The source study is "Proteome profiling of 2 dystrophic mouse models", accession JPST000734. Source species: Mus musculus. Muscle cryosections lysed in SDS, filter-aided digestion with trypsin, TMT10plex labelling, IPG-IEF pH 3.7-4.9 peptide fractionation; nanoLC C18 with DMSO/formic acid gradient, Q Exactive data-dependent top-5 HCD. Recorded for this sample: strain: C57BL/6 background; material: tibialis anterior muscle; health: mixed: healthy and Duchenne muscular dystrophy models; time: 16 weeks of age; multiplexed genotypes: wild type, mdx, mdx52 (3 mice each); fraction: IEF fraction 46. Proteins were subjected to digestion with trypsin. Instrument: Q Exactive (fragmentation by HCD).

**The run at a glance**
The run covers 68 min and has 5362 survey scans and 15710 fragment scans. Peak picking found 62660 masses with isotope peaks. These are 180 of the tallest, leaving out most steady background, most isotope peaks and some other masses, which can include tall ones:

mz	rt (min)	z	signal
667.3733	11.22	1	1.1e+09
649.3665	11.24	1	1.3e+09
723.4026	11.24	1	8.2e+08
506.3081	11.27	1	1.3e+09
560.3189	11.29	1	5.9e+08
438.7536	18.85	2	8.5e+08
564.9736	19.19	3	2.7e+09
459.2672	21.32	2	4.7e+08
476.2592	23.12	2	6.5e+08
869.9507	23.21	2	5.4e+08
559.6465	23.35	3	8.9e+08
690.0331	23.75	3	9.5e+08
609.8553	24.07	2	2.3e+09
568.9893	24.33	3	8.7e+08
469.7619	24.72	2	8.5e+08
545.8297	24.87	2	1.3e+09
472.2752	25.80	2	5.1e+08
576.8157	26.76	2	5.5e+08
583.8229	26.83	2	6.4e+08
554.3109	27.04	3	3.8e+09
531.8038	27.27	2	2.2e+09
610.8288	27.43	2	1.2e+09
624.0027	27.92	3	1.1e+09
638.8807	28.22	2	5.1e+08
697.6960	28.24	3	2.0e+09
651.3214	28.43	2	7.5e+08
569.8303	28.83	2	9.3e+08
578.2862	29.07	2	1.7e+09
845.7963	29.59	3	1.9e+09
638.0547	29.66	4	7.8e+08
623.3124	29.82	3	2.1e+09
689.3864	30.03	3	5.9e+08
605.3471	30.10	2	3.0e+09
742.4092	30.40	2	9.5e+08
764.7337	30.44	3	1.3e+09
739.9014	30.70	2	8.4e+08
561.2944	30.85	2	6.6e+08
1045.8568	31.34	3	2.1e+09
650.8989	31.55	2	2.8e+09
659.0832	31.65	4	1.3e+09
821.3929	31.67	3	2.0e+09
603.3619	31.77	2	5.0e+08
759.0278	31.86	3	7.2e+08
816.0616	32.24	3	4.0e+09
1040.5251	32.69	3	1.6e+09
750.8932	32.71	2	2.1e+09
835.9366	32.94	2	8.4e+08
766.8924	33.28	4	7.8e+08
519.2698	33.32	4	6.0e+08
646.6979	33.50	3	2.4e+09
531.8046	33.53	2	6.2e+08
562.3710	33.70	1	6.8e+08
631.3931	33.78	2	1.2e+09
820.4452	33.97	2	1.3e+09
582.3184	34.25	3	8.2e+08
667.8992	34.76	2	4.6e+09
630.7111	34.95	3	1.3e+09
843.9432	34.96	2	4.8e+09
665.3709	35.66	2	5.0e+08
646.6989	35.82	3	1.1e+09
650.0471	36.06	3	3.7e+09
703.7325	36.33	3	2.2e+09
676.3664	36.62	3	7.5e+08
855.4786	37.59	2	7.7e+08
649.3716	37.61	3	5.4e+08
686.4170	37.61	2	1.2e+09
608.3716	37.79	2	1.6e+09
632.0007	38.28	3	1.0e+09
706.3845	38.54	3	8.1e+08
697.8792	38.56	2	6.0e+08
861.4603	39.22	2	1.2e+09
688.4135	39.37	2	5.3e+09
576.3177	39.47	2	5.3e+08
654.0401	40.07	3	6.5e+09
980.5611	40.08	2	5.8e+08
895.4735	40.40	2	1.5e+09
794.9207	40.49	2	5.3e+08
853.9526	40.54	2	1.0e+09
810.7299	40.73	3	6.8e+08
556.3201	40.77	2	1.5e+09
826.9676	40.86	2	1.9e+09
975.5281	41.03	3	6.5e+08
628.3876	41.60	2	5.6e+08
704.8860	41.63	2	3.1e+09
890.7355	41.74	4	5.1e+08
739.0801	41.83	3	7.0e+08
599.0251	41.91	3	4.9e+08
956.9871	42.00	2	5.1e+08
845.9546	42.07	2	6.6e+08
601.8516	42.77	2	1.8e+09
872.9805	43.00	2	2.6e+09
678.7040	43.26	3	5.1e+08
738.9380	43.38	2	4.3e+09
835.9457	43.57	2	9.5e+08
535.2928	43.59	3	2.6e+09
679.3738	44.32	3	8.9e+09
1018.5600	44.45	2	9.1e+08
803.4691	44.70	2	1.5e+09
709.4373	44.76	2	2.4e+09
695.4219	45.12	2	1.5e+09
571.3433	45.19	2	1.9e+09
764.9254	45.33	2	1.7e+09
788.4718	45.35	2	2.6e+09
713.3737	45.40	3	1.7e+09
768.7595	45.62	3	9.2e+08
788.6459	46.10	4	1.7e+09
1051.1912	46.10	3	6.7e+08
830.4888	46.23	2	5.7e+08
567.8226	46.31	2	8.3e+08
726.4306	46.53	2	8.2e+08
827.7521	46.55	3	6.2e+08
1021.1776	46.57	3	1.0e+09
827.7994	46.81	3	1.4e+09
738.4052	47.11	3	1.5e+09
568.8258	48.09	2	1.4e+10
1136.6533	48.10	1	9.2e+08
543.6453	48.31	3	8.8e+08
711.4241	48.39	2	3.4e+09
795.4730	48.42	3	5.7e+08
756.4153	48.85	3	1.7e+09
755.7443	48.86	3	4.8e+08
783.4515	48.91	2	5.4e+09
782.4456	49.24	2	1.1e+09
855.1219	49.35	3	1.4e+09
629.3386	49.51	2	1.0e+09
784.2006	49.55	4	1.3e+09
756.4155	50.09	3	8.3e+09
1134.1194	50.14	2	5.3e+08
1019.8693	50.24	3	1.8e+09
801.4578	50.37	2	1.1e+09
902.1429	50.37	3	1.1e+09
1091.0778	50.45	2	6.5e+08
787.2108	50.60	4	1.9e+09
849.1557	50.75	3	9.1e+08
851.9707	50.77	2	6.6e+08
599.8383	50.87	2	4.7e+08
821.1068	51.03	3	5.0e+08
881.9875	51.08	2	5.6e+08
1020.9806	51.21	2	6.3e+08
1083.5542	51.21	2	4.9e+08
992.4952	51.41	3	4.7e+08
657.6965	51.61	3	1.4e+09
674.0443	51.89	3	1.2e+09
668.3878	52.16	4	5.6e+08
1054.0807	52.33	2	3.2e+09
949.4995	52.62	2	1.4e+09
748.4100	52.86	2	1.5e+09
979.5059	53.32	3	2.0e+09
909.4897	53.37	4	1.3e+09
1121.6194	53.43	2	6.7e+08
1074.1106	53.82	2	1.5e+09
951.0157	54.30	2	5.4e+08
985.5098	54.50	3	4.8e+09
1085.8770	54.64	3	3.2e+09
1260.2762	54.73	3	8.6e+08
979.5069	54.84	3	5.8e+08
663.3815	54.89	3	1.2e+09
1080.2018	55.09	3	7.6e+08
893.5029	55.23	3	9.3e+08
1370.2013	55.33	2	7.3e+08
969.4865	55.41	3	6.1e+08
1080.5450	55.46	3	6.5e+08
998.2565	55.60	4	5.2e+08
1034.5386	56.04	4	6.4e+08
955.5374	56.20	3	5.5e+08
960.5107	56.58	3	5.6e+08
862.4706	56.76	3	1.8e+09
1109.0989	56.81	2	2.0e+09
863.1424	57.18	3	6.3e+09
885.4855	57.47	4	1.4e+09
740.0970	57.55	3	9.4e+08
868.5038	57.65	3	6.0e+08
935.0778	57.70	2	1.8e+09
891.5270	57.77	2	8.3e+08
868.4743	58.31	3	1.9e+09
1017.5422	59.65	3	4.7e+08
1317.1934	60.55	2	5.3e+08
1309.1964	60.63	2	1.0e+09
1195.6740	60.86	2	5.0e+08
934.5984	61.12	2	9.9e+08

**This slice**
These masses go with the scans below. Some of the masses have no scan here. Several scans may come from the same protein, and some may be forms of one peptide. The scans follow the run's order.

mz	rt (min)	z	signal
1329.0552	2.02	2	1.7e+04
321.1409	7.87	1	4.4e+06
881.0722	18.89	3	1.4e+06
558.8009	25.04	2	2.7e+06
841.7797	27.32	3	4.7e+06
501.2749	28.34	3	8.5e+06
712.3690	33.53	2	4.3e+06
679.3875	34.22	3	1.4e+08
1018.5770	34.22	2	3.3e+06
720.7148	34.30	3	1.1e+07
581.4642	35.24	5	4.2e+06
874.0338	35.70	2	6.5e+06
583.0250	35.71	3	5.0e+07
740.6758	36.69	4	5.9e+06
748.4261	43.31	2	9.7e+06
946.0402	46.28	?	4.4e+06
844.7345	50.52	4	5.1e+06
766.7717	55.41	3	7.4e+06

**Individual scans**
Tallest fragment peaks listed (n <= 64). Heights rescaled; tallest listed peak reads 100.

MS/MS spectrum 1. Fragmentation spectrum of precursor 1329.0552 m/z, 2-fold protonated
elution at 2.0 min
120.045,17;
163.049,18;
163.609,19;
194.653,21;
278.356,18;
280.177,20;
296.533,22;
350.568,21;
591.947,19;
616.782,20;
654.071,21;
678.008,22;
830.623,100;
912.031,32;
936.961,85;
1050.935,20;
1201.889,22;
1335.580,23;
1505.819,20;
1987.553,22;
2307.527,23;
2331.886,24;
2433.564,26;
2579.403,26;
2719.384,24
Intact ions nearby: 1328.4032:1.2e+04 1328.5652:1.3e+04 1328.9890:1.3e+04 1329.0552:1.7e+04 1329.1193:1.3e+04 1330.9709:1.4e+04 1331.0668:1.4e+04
Likeliest peptide: no reliable match

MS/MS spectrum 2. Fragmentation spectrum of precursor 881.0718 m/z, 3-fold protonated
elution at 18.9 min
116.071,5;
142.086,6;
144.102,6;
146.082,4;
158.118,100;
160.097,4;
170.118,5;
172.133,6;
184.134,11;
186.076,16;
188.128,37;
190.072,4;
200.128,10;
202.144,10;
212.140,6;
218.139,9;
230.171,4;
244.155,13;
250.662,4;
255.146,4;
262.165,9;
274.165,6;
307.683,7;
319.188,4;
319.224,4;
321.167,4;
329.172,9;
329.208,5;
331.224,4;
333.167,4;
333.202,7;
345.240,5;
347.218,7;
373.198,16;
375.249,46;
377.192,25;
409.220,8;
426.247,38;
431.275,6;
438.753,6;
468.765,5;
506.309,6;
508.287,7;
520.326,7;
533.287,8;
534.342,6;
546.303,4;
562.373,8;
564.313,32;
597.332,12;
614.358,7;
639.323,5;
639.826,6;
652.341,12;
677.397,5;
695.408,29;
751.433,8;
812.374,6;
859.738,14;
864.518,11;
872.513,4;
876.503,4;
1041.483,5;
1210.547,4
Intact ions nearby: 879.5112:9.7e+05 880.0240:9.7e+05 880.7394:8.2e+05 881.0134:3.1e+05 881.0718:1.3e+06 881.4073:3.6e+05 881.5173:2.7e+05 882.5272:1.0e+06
Likeliest peptide: [+229.1629]-NRNPPQEM[+15.9949]EEETQC[+57.0215]PEPGPR as its M+1 isotope (probable, 90%)
Source protein: Protein prune homolog 2 (Prune2, Q52KR3)
Peaks accounted for: {"426.247": "y4", "652.341": "y6", "597.332": "b3-NH3", "409.220": "y4-NH3", "533.287": "b7 2+", "614.358": "b3", "307.683": "b3 2+", "812.374": "y7", "1041.483": "y9", "468.765": "b6 2+", "250.662": "b2 2+", "255.146": "y2-NH3", "230.171": "intact tag"}

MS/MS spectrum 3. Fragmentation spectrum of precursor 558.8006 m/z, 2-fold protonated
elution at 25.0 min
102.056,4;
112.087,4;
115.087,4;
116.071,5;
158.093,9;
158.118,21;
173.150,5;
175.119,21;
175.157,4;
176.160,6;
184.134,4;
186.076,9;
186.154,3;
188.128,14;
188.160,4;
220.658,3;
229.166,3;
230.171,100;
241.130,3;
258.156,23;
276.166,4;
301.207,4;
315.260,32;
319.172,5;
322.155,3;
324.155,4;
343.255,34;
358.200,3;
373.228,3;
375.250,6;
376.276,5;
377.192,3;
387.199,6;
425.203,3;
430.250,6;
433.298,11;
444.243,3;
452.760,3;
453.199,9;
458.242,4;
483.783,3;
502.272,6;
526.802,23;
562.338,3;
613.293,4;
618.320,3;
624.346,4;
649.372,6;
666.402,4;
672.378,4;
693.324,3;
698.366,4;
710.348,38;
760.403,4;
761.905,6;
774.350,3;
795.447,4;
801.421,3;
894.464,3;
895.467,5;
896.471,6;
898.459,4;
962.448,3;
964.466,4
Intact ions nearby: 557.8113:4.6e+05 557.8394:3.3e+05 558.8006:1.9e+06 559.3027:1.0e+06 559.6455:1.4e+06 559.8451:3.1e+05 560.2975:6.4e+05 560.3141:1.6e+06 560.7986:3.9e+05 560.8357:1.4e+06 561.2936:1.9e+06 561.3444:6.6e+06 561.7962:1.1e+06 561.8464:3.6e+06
Likeliest peptide: [+229.1629]-IPPEEM[+15.9949]R (probable, 85%) or [+229.1629]-LPPEEM[+15.9949]R (unlikely, 10%)
Mass alone cannot separate the I and L versions.
Source protein: Cytoplasmic dynein 1 light intermediate chain 2 (Dync1li2, Q6PDL0) (or a close relative)
Peaks accounted for (top candidate): {"230.171": "intact tag", "710.348": "y6-CH4SO", "343.255": "b1", "315.260": "a1", "258.156": "y2-CH4SO", "526.802": "precursor-CH4SO 2+", "175.119": "y1", "158.093": "y1-NH3", "387.199": "y3-CH4SO", "112.087": "R-NH3 immonium", "613.293": "y5-CH4SO", "102.056": "E immonium", "795.447": "b5", "666.402": "b4", "322.155": "y2", "774.350": "y6"}

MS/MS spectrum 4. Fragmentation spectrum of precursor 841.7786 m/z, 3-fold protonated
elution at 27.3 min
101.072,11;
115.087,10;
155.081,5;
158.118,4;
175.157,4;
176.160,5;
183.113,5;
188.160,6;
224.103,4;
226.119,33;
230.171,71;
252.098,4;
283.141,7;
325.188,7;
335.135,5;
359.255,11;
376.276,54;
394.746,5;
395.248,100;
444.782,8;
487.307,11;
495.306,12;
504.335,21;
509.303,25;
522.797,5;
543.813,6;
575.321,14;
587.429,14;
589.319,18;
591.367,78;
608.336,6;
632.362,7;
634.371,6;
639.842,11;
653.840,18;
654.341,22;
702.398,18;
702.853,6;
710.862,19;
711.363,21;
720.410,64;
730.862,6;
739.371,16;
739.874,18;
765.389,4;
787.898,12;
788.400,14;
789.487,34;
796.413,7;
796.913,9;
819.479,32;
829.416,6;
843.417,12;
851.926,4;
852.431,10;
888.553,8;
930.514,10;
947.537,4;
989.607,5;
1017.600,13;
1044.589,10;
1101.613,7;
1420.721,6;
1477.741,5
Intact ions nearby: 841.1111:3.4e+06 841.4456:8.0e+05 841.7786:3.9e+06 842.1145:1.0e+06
Likeliest peptide: [+229.1629]-K[+229.1629]SDVEC[+57.0215]ENGPQVESQK[+229.1629] as its M+2 isotope (confident, 99%)
Source protein: Sickle tail protein (Skt, A2AQ25)
Peaks accounted for: {"395.248": "b3 2+", "591.367": "y3", "230.171": "intact tag", "720.410": "y4", "376.276": "y1", "789.487": "b3", "226.119": "int. PQ", "819.479": "y5", "509.303": "b5 2+", "654.341": "b7 2+ iso1", "711.363": "b8 2+ iso1", "504.335": "y2", "710.862": "b8 2+", "702.398": "y4-H2O", "653.840": "b7 2+", "589.319": "b6 2+", "739.874": "b9 2+ iso1", "739.371": "b9 2+", "788.400": "b10 2+ iso1", "587.429": "b1", "1017.600": "b5", "787.898": "b10 2+", "843.417": "b11-NH3 2+", "487.307": "y2-NH3", "101.072": "Q immonium", "1044.589": "y7", "852.431": "b11 2+ iso1", "930.514": "y6-NH3", "444.782": "b4 2+", "888.553": "b4", "1101.613": "y8", "283.141": "int. GPQ", "325.188": "int. PQV", "730.862": "b9-NH3 2+", "608.336": "y9 2+", "1420.721": "b8", "155.081": "int. GP", "1477.741": "b9", "989.607": "a5", "522.797": "y7 2+", "851.926": "b11 2+", "947.537": "y6"}

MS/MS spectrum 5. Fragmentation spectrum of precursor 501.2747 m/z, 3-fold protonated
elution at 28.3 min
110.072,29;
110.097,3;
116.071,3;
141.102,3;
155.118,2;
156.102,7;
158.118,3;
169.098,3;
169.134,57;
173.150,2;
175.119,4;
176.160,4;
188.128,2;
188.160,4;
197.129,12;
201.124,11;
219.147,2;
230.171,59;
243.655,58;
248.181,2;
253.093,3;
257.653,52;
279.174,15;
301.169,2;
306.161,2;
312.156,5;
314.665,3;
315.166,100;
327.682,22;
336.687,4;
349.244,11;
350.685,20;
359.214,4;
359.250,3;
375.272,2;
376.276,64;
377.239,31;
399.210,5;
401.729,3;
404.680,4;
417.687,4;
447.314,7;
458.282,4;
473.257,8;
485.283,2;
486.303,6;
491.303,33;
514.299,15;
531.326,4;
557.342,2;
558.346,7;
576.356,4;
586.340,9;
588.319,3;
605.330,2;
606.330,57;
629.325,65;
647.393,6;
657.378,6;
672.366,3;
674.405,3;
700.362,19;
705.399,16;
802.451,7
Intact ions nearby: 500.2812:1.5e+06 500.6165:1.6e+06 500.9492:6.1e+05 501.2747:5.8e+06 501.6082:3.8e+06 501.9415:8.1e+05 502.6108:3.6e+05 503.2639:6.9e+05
Likeliest peptide: [+229.1629]-FHDAPVDDK[+229.1629] (confident, 99%)
Source protein: Ankyrin repeat and SOCS box protein 2 (Asb2, Q8K0L0)
Peaks accounted for: {"315.166": "b3 2+", "629.325": "b3", "376.276": "y1", "230.171": "intact tag", "606.330": "y3", "169.134": "int. PV-CO", "257.653": "b2 2+", "491.303": "y2", "377.239": "b1", "110.072": "H immonium", "350.685": "b4 2+", "700.362": "b4", "705.399": "y4", "514.299": "b2", "197.129": "int. PV", "349.244": "a1", "802.451": "y5", "486.303": "a2", "312.156": "int. PVD", "399.210": "b5 2+", "169.098": "int. AP", "672.366": "a4", "253.093": "int. HD", "588.319": "y3-H2O", "401.729": "y5 2+", "359.250": "y1-NH3", "141.102": "int. AP-CO", "306.161": "b3-H2O 2+"}

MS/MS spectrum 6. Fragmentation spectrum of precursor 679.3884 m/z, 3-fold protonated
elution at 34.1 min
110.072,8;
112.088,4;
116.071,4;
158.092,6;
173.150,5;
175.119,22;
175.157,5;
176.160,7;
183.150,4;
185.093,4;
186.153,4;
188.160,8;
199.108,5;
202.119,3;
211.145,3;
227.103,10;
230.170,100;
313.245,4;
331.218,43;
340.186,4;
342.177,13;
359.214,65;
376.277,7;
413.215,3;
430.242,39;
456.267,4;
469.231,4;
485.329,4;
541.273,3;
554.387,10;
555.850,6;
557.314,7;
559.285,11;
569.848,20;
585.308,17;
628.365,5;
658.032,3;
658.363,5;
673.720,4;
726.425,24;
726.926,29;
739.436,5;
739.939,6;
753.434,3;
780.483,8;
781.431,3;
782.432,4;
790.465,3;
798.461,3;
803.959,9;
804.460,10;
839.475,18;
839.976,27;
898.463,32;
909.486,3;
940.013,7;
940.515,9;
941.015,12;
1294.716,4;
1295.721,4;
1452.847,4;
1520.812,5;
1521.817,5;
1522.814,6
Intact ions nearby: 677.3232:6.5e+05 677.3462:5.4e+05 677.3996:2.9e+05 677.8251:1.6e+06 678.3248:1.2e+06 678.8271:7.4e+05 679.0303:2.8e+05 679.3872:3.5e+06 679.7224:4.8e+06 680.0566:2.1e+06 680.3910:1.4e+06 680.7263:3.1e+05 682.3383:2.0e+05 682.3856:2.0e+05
Likeliest peptide: [+229.1629]-EPEPVK[+229.1629]PLEEAPSR (confident, 99%)
Source protein: Protein phosphatase 1 regulatory subunit 3A (Ppp1r3a, Q99MR9)
Peaks accounted for: {"230.170": "intact tag", "359.214": "b1", "331.218": "a1", "430.242": "y4", "898.463": "y8", "726.926": "y11 2+ iso1", "839.976": "b11 2+ iso1", "726.425": "y11 2+", "175.119": "y1", "569.848": "b6 2+", "839.475": "b11 2+", "585.308": "b3", "342.177": "y3-NH3", "559.285": "y5", "227.103": "int. PE", "804.460": "b10 2+ iso1", "554.387": "int. PVK[+229.1629]", "803.959": "b10 2+", "780.483": "int. PEPVK[+229.1629]", "557.314": "a3", "739.939": "b9 2+ iso1", "158.092": "y1-NH3", "739.436": "b9 2+", "199.108": "int. PE-CO", "628.365": "y9 2+", "185.093": "int. PS", "456.267": "b2", "340.186": "int. PLE", "469.231": "int. PLEE", "112.088": "R-NH3 immonium", "782.432": "y12-NH3 2+", "183.150": "int. PL-CO", "541.273": "y5-H2O", "211.145": "int. PL", "781.431": "b5", "753.434": "a5", "413.215": "y4-NH3"}

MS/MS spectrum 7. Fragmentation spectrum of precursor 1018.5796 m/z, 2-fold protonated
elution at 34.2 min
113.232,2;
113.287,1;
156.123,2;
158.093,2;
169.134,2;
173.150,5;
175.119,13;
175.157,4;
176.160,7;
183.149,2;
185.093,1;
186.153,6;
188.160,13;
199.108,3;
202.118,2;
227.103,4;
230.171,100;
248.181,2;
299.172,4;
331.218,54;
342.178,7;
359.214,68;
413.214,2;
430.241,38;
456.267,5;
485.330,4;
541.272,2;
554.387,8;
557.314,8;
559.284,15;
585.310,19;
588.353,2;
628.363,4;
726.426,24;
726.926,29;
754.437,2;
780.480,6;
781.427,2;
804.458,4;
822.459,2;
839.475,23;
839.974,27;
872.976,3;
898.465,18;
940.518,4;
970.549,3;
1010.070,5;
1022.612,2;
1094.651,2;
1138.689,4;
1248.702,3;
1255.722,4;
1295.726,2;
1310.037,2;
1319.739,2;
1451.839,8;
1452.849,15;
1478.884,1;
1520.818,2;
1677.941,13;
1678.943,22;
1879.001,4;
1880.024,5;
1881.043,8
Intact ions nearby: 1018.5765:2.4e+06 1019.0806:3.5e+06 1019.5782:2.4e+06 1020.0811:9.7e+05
The same neutral mass as scan 6, in a different charge state and at about the same time. Shared peaks include scan 6's b5, b11 2+, y1, y4, y5, y8, y9 2+ and y11 2+.
Likeliest peptide: [+229.1629]-EPEPVK[+229.1629]PLEEAPSR (confident, 99%)
Source protein: Protein phosphatase 1 regulatory subunit 3A (Ppp1r3a, Q99MR9)
Peaks accounted for: {"230.171": "intact tag", "359.214": "b1", "331.218": "a1", "430.241": "y4", "726.926": "y11 2+ iso1", "839.974": "b11 2+ iso1", "726.426": "y11 2+", "839.475": "b11 2+", "1678.943": "b11 iso1", "585.310": "b3", "898.465": "y8", "559.284": "y5", "1677.941": "b11", "175.119": "y1", "1451.839": "y11", "554.387": "int. PVK[+229.1629]", "557.314": "a3", "342.178": "y3-NH3", "780.480": "int. PEPVK[+229.1629]", "1010.070": "precursor-NH3 2+", "456.267": "b2", "1255.722": "y9", "1138.689": "b6", "227.103": "int. PE", "628.363": "y9 2+", "199.108": "int. PE-CO", "413.214": "y4-NH3", "158.093": "y1-NH3", "781.427": "b5", "541.272": "y5-H2O", "185.093": "int. PS"}

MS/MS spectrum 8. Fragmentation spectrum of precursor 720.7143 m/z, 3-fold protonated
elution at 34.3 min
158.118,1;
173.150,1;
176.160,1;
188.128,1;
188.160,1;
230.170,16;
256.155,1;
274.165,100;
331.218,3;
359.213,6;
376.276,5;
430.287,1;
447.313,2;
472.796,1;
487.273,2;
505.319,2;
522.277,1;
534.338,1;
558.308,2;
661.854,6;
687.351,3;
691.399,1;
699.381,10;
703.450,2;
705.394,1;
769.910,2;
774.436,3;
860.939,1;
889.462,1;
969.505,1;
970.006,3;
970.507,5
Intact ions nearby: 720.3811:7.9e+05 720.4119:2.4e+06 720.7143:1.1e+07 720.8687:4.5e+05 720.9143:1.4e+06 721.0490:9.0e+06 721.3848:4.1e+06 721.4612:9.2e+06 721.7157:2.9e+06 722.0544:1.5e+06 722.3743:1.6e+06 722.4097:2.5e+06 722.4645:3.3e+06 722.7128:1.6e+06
Likeliest peptide: [+229.1629]-EQAEYK[+229.1629]DM[+15.9949]WEK[+229.1629] (confident, 99%)
Source protein: Protein phosphatase 1 regulatory subunit 3A (Ppp1r3a, Q99MR9)
Peaks accounted for: {"230.170": "intact tag", "699.381": "precursor-CH4SO 3+", "359.213": "b1", "661.854": "b7 2+", "376.276": "y1", "774.436": "y4-CH4SO", "687.351": "b4", "331.218": "a1", "487.273": "b2", "505.319": "y2", "558.308": "b3", "889.462": "y5-CH4SO", "691.399": "y3"}

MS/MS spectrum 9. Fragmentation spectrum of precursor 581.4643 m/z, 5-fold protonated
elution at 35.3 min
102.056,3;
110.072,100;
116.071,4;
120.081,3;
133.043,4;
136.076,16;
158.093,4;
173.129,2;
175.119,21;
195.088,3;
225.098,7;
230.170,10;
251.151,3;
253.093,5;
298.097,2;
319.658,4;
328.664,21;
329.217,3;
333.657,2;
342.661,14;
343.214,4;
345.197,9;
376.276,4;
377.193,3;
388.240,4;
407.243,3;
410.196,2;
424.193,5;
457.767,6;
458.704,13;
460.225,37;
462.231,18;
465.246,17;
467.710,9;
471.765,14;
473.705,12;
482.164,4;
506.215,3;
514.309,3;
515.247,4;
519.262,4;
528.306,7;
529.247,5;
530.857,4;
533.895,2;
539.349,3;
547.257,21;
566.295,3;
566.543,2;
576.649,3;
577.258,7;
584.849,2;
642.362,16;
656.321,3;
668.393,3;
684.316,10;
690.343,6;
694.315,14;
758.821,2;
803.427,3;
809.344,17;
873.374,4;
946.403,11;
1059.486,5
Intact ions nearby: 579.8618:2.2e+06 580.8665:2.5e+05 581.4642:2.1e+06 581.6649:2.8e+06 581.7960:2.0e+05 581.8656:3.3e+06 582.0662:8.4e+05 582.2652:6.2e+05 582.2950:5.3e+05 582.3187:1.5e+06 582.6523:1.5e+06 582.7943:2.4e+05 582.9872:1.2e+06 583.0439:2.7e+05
Likeliest peptide: [+229.1629]-DDSHYSLC[+57.0215]HGDTAGVIHDNDFE[+14.0157]R (probable, 85%)
Source protein: Protein phosphatase 1 regulatory subunit 3A (Ppp1r3a, Q99MR9)
Peaks accounted for: {"110.072": "H immonium", "460.225": "b2", "175.119": "y1", "547.257": "b3", "809.344": "y6", "465.246": "y3", "136.076": "Y immonium", "342.661": "b4 2+", "694.315": "y5", "458.704": "b6-H2O 2+", "473.705": "y7 2+", "946.403": "y7", "230.170": "intact tag", "684.316": "b4", "345.197": "b1", "467.710": "b6 2+", "225.098": "int. SH", "1059.486": "y8", "424.193": "b5 2+", "253.093": "int. HD", "529.247": "b3-H2O", "158.093": "y1-NH3", "519.262": "a3", "133.043": "C(cam) immonium", "873.374": "b14 2+", "515.247": "b7-H2O 2+", "482.164": "int. HDND", "120.081": "F immonium", "656.321": "a4", "506.215": "b11 3+", "407.243": "int. GVIH", "195.088": "int. HG", "251.151": "int. IH", "298.097": "int. C[+57.0215]H", "333.657": "b4-H2O 2+", "758.821": "b11 2+"}

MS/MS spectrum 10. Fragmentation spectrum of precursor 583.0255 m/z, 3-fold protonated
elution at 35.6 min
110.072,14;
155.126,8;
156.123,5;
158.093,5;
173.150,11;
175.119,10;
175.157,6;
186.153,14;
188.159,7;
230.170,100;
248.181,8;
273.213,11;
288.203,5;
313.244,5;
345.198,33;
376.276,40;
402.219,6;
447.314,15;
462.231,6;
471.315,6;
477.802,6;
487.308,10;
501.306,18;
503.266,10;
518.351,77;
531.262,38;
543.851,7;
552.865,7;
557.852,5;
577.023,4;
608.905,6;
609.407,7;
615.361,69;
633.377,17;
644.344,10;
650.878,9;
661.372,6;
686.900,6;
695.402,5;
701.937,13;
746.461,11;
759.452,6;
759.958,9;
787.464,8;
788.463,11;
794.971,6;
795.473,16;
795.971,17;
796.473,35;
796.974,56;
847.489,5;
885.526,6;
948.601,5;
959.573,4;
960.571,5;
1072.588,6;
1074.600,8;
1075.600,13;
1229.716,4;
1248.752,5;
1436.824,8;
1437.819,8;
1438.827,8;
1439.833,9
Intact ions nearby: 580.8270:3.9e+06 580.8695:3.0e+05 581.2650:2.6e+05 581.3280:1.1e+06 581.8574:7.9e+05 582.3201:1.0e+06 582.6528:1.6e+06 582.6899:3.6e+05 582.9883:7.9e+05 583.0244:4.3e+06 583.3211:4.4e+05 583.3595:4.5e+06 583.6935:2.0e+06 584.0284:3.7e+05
Likeliest peptide: [+229.1629]-DGEIK[+229.1629]LDAAK[+229.1629] (confident, 99%)
Source protein: Delta-sarcoglycan (Sgcd, P82347)
Peaks accounted for: {"230.170": "intact tag", "518.351": "y3", "615.361": "b7 2+", "376.276": "y1", "531.262": "b3", "345.198": "b1", "501.306": "b5 2+", "633.377": "y4", "447.314": "y2", "701.937": "y9 2+", "746.461": "y5", "644.344": "b4", "503.266": "a3", "650.878": "b8 2+", "609.407": "y7 2+ iso1", "543.851": "y6-NH3 2+", "608.905": "y7 2+", "402.219": "b2", "557.852": "b6 2+", "577.023": "precursor-H2O 3+", "1229.716": "b7"}

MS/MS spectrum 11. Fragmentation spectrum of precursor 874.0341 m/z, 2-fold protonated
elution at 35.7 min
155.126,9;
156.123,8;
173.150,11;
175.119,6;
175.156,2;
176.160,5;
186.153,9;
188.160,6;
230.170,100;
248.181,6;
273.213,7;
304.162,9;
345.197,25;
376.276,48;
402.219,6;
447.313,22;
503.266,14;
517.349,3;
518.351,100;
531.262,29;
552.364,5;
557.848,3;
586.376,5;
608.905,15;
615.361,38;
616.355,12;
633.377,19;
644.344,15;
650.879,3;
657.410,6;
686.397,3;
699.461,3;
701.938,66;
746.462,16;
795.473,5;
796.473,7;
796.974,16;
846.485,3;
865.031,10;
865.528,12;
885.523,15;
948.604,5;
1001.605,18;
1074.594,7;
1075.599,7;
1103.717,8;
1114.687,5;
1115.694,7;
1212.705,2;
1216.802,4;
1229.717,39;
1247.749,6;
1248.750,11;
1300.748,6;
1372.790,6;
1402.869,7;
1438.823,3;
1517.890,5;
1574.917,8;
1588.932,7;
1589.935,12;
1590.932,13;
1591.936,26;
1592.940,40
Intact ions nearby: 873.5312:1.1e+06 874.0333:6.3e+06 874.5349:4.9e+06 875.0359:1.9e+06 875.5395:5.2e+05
The same neutral mass as scan 10, in a different charge state and at about the same time. Shared peaks include scan 10's b8 2+, y1, y2, y3, y4, y5, y7 2+ and y9 2+.
Likeliest peptide: [+229.1629]-DGEIK[+229.1629]LDAAK[+229.1629] (confident, 99%)
Source protein: Delta-sarcoglycan (Sgcd, P82347)
Peaks accounted for: {"230.170": "intact tag", "518.351": "y3", "701.938": "y9 2+", "376.276": "y1", "1229.717": "b7", "615.361": "b7 2+", "531.262": "b3", "345.197": "b1", "447.313": "y2", "633.377": "y4", "1001.605": "b5", "746.462": "y5", "644.344": "b4", "608.905": "y7 2+", "503.266": "a3", "865.528": "precursor-H2O 2+ iso1", "616.355": "y4-NH3", "865.031": "precursor-H2O 2+", "1103.717": "y6", "1402.869": "y9", "1115.694": "b6 iso1", "1300.748": "b8", "657.410": "int. GEIK[+229.1629]", "402.219": "b2", "586.376": "int. K[+229.1629]LD", "1114.687": "b6", "552.364": "y6 2+", "1216.802": "y7", "650.879": "b8 2+", "699.461": "int. IK[+229.1629]LD", "557.848": "b6 2+", "686.397": "b9 2+"}

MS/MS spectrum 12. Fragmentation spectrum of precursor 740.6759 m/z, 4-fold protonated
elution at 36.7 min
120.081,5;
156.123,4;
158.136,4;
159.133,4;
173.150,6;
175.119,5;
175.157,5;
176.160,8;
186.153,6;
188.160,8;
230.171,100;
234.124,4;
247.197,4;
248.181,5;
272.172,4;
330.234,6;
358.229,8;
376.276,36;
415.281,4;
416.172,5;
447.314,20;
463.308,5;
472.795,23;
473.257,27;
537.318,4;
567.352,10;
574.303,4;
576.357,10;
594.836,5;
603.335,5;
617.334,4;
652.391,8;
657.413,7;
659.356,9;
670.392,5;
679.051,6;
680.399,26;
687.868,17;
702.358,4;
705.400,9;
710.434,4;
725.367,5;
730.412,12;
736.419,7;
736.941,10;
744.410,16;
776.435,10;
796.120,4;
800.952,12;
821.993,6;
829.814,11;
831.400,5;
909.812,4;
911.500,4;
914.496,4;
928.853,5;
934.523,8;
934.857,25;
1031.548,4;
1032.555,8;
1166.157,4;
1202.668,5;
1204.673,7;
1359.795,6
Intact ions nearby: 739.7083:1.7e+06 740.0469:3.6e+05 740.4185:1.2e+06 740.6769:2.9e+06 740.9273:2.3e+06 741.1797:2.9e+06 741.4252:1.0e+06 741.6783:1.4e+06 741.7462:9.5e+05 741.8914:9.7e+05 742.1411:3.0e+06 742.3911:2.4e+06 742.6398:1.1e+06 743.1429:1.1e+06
Likeliest peptide: [+229.1629]-QDTQEK[+229.1629]EGILPEK[+229.1629]AEEAK[+229.1629] (confident, 99%)
Source protein: Alpha-endosulfine (Ensa, P60840)
Peaks accounted for: {"230.171": "intact tag", "376.276": "y1", "473.257": "b2", "680.399": "y8 2+", "447.314": "y2", "687.868": "b8 2+", "744.410": "b9 2+", "800.952": "b10 2+", "829.814": "y16 3+", "736.941": "y9 2+", "567.352": "y6 2+", "776.435": "y5", "576.357": "y3", "705.400": "y4", "659.356": "b7 2+", "358.229": "b1", "736.419": "precursor-NH3 4+", "657.413": "int. K[+229.1629]EGI", "821.993": "y11 2+", "1359.795": "y8", "330.234": "a1", "594.836": "b6 2+", "831.400": "b5", "702.358": "b4", "710.434": "y13 3+", "574.303": "b3"}

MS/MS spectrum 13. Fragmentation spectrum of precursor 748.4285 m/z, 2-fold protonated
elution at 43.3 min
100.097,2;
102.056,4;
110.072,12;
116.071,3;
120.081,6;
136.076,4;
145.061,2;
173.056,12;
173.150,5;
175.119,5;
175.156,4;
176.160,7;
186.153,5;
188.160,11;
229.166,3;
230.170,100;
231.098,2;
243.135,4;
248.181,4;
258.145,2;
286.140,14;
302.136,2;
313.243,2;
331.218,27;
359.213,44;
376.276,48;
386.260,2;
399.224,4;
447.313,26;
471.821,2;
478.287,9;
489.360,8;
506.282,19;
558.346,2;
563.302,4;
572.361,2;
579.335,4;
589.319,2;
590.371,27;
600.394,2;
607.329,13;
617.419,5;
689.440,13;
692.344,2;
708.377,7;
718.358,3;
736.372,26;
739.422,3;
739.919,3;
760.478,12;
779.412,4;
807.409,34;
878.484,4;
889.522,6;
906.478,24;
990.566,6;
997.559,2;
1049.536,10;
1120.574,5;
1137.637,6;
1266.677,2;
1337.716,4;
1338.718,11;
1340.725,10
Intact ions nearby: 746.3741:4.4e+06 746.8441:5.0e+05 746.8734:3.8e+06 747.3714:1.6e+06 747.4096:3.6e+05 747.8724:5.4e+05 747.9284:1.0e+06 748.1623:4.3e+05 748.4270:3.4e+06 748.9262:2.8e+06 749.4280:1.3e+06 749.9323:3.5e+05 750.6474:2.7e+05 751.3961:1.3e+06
Likeliest peptide: [+229.1629]-EFTEAVE[+14.0157]AK[+229.1629] (probable, 90%)
Source protein: Prohibitin 1 (Phb1, P67778)
Peaks accounted for: {"230.170": "intact tag", "376.276": "y1", "359.213": "b1", "807.409": "b5", "331.218": "a1", "590.371": "y3", "447.313": "y2", "736.372": "b4", "906.478": "b6", "506.282": "b2", "607.329": "b3", "689.440": "y4", "760.478": "y5", "1049.536": "b7", "478.287": "a2", "708.377": "a4", "889.522": "y6", "990.566": "y7", "120.081": "F immonium", "1137.637": "y8", "1120.574": "b8", "102.056": "E immonium", "779.412": "a5", "579.335": "a3", "243.135": "int. VE[+14.0157]", "878.484": "a6", "739.919": "precursor-H2O 2+ iso1", "718.358": "b4-H2O", "739.422": "precursor-H2O 2+", "302.136": "int. TEA", "231.098": "int. TE", "572.361": "y3-H2O", "589.319": "b3-H2O"}

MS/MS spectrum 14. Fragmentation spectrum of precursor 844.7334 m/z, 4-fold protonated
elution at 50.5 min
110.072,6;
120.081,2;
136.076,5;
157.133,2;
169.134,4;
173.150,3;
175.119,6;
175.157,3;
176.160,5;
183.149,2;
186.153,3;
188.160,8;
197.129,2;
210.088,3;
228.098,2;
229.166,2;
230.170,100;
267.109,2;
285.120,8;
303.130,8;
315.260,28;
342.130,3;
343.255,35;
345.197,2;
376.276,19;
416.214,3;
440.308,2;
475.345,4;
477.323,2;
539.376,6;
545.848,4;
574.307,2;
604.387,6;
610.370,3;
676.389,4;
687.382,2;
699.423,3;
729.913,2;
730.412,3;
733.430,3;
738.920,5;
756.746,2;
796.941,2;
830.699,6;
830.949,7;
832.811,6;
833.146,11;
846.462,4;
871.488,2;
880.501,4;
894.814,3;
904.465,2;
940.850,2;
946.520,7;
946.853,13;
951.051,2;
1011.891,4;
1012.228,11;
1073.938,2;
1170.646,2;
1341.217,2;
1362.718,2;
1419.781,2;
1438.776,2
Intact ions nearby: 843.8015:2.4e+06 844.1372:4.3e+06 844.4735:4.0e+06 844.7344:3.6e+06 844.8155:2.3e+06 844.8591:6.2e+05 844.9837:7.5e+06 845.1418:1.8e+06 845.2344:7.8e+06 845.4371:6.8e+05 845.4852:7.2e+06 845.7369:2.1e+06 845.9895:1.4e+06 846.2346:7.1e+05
Likeliest peptide: unidentified

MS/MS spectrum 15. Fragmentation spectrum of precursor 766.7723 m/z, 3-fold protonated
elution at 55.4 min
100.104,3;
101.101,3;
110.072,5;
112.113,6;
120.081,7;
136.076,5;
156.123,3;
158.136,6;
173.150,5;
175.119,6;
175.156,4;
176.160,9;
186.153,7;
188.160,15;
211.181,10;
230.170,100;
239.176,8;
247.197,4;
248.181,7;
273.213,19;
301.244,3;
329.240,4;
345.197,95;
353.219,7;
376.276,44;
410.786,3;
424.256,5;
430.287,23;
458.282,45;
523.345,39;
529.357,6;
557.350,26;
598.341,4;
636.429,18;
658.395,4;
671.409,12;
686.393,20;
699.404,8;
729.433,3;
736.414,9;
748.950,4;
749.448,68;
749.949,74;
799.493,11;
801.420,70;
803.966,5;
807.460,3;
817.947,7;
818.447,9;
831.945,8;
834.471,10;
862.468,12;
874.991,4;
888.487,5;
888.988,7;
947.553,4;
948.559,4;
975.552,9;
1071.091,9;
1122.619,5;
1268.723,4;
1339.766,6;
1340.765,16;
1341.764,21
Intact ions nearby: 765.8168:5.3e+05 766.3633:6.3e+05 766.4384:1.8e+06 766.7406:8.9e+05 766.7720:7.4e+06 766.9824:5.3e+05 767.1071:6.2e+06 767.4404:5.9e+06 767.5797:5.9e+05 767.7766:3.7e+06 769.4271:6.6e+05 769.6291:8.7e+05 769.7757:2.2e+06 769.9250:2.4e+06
Likeliest peptide: [+229.1629]-DIVEDPD[-18.0106]K[+229.1629]FYIFK[+229.1629] (probable, 85%)
Source protein: Isoform 2 of Sarcalumenin (Srl, Q7TQ48-1) (or a close relative)
Peaks accounted for: {"230.170": "intact tag", "345.197": "b1", "749.949": "y8 2+ iso1", "801.420": "b5", "749.448": "y8 2+", "458.282": "b2", "376.276": "y1", "523.345": "y2", "557.350": "b3", "430.287": "a2", "686.393": "b4", "636.429": "y3", "862.468": "int. PD[-18.0106]K[+229.1629]FY", "799.493": "y4", "975.552": "int. PD[-18.0106]K[+229.1629]FYI", "699.404": "int. PD[-18.0106]K[+229.1629]F", "831.945": "b10 2+", "120.081": "F immonium", "888.988": "b11 2+ iso1", "529.357": "a3", "888.487": "b11 2+", "136.076": "Y immonium", "658.395": "a4"}

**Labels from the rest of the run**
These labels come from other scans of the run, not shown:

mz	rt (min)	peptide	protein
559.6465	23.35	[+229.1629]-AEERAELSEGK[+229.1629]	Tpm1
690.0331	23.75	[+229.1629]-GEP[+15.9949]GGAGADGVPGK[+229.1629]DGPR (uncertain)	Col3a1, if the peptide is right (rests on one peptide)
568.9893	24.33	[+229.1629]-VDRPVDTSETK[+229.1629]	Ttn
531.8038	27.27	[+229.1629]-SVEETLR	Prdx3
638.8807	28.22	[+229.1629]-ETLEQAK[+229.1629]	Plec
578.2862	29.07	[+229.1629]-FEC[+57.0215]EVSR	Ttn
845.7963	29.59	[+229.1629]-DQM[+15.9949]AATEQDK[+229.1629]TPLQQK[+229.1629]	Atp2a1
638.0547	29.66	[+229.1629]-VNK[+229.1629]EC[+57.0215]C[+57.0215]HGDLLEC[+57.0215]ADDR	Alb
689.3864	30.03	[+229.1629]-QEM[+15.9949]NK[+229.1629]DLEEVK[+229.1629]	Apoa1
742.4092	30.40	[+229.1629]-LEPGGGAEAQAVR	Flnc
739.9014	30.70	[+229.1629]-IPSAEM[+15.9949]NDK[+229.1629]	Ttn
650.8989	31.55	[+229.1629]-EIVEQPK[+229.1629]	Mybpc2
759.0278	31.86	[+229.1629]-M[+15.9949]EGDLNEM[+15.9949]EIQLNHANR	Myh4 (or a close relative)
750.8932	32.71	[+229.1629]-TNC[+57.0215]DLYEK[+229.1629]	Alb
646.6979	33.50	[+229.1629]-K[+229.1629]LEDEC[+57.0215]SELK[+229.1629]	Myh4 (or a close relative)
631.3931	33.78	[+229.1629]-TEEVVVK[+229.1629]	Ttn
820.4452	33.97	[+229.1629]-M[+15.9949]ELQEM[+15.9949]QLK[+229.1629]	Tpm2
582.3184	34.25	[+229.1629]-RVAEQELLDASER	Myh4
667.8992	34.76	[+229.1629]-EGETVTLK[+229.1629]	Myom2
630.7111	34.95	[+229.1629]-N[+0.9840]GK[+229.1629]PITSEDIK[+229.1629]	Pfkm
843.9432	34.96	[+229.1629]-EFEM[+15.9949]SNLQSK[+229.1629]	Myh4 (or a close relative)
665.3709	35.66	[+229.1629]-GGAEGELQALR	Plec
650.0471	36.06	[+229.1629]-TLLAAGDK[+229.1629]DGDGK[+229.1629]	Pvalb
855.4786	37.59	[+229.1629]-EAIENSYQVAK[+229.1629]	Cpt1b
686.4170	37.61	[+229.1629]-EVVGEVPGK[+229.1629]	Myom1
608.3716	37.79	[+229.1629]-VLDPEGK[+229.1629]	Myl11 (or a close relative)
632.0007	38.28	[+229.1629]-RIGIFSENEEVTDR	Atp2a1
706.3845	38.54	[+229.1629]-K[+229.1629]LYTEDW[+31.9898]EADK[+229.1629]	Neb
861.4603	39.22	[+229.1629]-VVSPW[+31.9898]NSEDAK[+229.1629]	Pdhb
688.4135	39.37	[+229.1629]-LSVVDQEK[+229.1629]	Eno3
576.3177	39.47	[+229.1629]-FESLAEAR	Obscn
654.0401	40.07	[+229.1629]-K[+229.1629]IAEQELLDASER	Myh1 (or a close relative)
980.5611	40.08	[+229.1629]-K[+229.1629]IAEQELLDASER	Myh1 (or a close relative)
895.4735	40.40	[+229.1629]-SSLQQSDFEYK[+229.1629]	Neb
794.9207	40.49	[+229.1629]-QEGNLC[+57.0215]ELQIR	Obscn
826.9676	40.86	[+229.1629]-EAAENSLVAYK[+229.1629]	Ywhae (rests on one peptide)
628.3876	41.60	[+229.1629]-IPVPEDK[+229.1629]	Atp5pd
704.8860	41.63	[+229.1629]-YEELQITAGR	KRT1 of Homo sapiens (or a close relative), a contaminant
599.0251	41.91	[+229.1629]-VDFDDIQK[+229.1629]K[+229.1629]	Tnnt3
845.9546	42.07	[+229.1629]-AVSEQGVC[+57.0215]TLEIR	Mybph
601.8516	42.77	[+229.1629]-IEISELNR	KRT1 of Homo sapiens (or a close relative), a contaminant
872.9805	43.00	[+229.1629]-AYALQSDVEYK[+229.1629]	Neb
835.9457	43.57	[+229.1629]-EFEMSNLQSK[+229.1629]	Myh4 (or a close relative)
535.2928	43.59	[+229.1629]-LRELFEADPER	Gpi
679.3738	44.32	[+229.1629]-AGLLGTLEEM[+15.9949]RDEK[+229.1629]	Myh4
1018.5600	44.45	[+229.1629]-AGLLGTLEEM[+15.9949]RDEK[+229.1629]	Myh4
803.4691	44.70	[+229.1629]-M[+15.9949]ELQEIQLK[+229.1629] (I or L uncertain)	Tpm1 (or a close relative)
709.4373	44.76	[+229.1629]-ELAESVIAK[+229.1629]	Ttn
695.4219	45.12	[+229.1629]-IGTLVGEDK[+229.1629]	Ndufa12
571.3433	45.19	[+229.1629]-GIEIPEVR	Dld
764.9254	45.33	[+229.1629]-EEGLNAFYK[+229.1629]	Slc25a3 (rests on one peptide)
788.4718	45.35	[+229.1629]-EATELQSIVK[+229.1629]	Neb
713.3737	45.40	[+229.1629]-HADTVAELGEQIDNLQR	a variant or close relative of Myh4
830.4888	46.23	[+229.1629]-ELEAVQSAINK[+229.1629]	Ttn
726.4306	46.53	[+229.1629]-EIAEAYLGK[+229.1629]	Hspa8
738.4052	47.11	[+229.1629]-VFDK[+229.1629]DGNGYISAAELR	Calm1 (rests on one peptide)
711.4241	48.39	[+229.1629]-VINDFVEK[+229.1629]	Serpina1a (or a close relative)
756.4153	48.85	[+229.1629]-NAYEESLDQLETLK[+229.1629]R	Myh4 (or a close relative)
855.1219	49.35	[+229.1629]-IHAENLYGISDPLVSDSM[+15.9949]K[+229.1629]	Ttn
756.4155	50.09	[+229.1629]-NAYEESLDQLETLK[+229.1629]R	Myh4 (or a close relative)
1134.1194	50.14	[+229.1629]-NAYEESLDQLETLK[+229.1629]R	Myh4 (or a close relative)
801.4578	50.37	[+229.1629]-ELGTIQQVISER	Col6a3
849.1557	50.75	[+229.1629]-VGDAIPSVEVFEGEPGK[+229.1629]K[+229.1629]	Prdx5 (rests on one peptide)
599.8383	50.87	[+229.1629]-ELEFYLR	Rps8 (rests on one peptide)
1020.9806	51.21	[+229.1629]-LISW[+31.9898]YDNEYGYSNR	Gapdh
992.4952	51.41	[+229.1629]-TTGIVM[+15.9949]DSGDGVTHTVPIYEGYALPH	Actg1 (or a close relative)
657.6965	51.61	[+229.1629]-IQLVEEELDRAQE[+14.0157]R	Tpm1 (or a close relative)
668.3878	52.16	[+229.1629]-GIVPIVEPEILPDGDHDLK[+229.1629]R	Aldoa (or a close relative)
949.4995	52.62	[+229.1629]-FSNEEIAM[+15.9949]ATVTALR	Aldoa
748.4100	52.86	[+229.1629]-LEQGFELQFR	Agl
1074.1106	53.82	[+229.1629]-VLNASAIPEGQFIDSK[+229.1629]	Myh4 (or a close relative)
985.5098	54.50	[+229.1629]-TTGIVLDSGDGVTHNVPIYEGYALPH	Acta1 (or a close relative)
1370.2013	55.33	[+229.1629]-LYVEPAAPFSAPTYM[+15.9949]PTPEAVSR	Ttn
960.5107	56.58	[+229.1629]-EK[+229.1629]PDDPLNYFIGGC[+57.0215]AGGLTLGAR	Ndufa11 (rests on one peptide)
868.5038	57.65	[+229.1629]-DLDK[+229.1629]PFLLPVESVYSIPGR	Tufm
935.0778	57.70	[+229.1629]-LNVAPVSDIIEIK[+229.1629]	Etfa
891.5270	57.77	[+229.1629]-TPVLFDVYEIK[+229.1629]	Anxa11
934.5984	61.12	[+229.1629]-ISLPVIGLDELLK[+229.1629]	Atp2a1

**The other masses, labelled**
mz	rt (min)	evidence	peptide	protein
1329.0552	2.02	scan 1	not assigned	-
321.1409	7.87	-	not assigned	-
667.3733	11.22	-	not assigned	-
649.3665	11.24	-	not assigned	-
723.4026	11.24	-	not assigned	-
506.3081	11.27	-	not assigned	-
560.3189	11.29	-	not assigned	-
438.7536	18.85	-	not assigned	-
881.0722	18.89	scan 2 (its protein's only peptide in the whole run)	[+229.1629]-NRNPPQEM[+15.9949]EEETQC[+57.0215]PEPGPR as its M+1 isotope	Prune2 (rests on one peptide)
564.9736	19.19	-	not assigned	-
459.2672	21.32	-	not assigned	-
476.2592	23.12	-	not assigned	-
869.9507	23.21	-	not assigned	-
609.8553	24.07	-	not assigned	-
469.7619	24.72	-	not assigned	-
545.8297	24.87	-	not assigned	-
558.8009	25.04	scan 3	[+229.1629]-IPPEEM[+15.9949]R	Dync1li2 (or a close relative)
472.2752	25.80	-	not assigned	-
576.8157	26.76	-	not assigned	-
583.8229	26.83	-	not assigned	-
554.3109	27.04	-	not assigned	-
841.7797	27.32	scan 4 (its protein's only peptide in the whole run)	[+229.1629]-K[+229.1629]SDVEC[+57.0215]ENGPQVESQK[+229.1629] as its M+2 isotope	Skt (rests on one peptide)
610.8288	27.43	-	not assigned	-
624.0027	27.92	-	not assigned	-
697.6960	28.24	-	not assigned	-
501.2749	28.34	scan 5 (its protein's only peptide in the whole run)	[+229.1629]-FHDAPVDDK[+229.1629]	Asb2 (rests on one peptide)
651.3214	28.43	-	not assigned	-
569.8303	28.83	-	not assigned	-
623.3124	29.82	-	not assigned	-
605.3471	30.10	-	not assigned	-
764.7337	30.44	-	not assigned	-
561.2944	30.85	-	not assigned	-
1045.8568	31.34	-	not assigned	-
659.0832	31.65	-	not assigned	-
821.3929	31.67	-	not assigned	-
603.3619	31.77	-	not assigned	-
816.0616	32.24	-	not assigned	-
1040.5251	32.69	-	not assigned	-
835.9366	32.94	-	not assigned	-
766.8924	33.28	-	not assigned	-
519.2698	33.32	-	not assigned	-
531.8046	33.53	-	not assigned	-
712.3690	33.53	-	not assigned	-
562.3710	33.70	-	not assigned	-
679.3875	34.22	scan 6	[+229.1629]-EPEPVK[+229.1629]PLEEAPSR	Ppp1r3a
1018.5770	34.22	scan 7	[+229.1629]-EPEPVK[+229.1629]PLEEAPSR	Ppp1r3a
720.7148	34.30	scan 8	[+229.1629]-EQAEYK[+229.1629]DM[+15.9949]WEK[+229.1629]	Ppp1r3a
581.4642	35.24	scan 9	[+229.1629]-DDSHYSLC[+57.0215]HGDTAGVIHDNDFE[+14.0157]R	Ppp1r3a
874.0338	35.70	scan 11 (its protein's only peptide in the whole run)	[+229.1629]-DGEIK[+229.1629]LDAAK[+229.1629]	Sgcd (rests on one peptide)
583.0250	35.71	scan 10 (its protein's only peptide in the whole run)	[+229.1629]-DGEIK[+229.1629]LDAAK[+229.1629]	Sgcd (rests on one peptide)
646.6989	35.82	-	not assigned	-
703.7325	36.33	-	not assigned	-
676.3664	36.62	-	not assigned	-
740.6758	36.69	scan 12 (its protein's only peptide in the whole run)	[+229.1629]-QDTQEK[+229.1629]EGILPEK[+229.1629]AEEAK[+229.1629]	Ensa (rests on one peptide)
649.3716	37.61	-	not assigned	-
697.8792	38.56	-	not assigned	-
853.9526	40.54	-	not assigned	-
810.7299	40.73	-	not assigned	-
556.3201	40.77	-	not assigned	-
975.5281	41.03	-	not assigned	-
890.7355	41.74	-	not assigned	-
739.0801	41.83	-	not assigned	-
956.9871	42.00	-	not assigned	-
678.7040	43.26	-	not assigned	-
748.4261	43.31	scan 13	[+229.1629]-EFTEAVE[+14.0157]AK[+229.1629]	Phb1
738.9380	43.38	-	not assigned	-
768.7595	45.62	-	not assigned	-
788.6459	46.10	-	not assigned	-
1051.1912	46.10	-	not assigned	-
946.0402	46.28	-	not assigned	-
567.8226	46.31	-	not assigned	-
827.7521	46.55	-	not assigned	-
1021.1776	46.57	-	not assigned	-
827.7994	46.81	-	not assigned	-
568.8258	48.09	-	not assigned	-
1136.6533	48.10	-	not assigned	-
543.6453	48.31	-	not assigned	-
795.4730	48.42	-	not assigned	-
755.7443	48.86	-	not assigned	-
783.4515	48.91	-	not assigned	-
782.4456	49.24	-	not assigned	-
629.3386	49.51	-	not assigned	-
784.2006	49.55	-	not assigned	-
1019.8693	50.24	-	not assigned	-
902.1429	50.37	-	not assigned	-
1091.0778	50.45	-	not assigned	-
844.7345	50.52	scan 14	not assigned	-
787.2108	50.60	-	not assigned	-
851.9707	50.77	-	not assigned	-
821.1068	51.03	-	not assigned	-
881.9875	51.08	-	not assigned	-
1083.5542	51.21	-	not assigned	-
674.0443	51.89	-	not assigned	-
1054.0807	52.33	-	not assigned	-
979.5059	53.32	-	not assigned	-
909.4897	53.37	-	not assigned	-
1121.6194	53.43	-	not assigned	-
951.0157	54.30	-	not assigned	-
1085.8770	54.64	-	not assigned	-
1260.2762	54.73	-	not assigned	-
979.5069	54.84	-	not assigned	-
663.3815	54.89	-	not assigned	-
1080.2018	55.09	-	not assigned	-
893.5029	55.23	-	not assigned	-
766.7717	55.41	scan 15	[+229.1629]-DIVEDPD[-18.0106]K[+229.1629]FYIFK[+229.1629]	Srl (or a close relative)
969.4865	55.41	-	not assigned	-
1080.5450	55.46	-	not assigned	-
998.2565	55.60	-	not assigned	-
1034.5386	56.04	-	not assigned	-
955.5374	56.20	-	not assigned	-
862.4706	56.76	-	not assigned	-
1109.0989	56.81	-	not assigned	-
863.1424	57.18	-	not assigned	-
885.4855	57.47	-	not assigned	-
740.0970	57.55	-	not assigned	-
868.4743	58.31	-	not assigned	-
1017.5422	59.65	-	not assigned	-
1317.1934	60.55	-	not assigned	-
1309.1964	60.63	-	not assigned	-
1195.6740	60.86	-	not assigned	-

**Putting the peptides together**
- Scans 6, 7, 8 and 9: 3 peptides of Protein phosphatase 1 regulatory subunit 3A (Ppp1r3a, Q99MR9). These scans cover residues 238-251, 654-664 and 758-780 of its 1089 residues.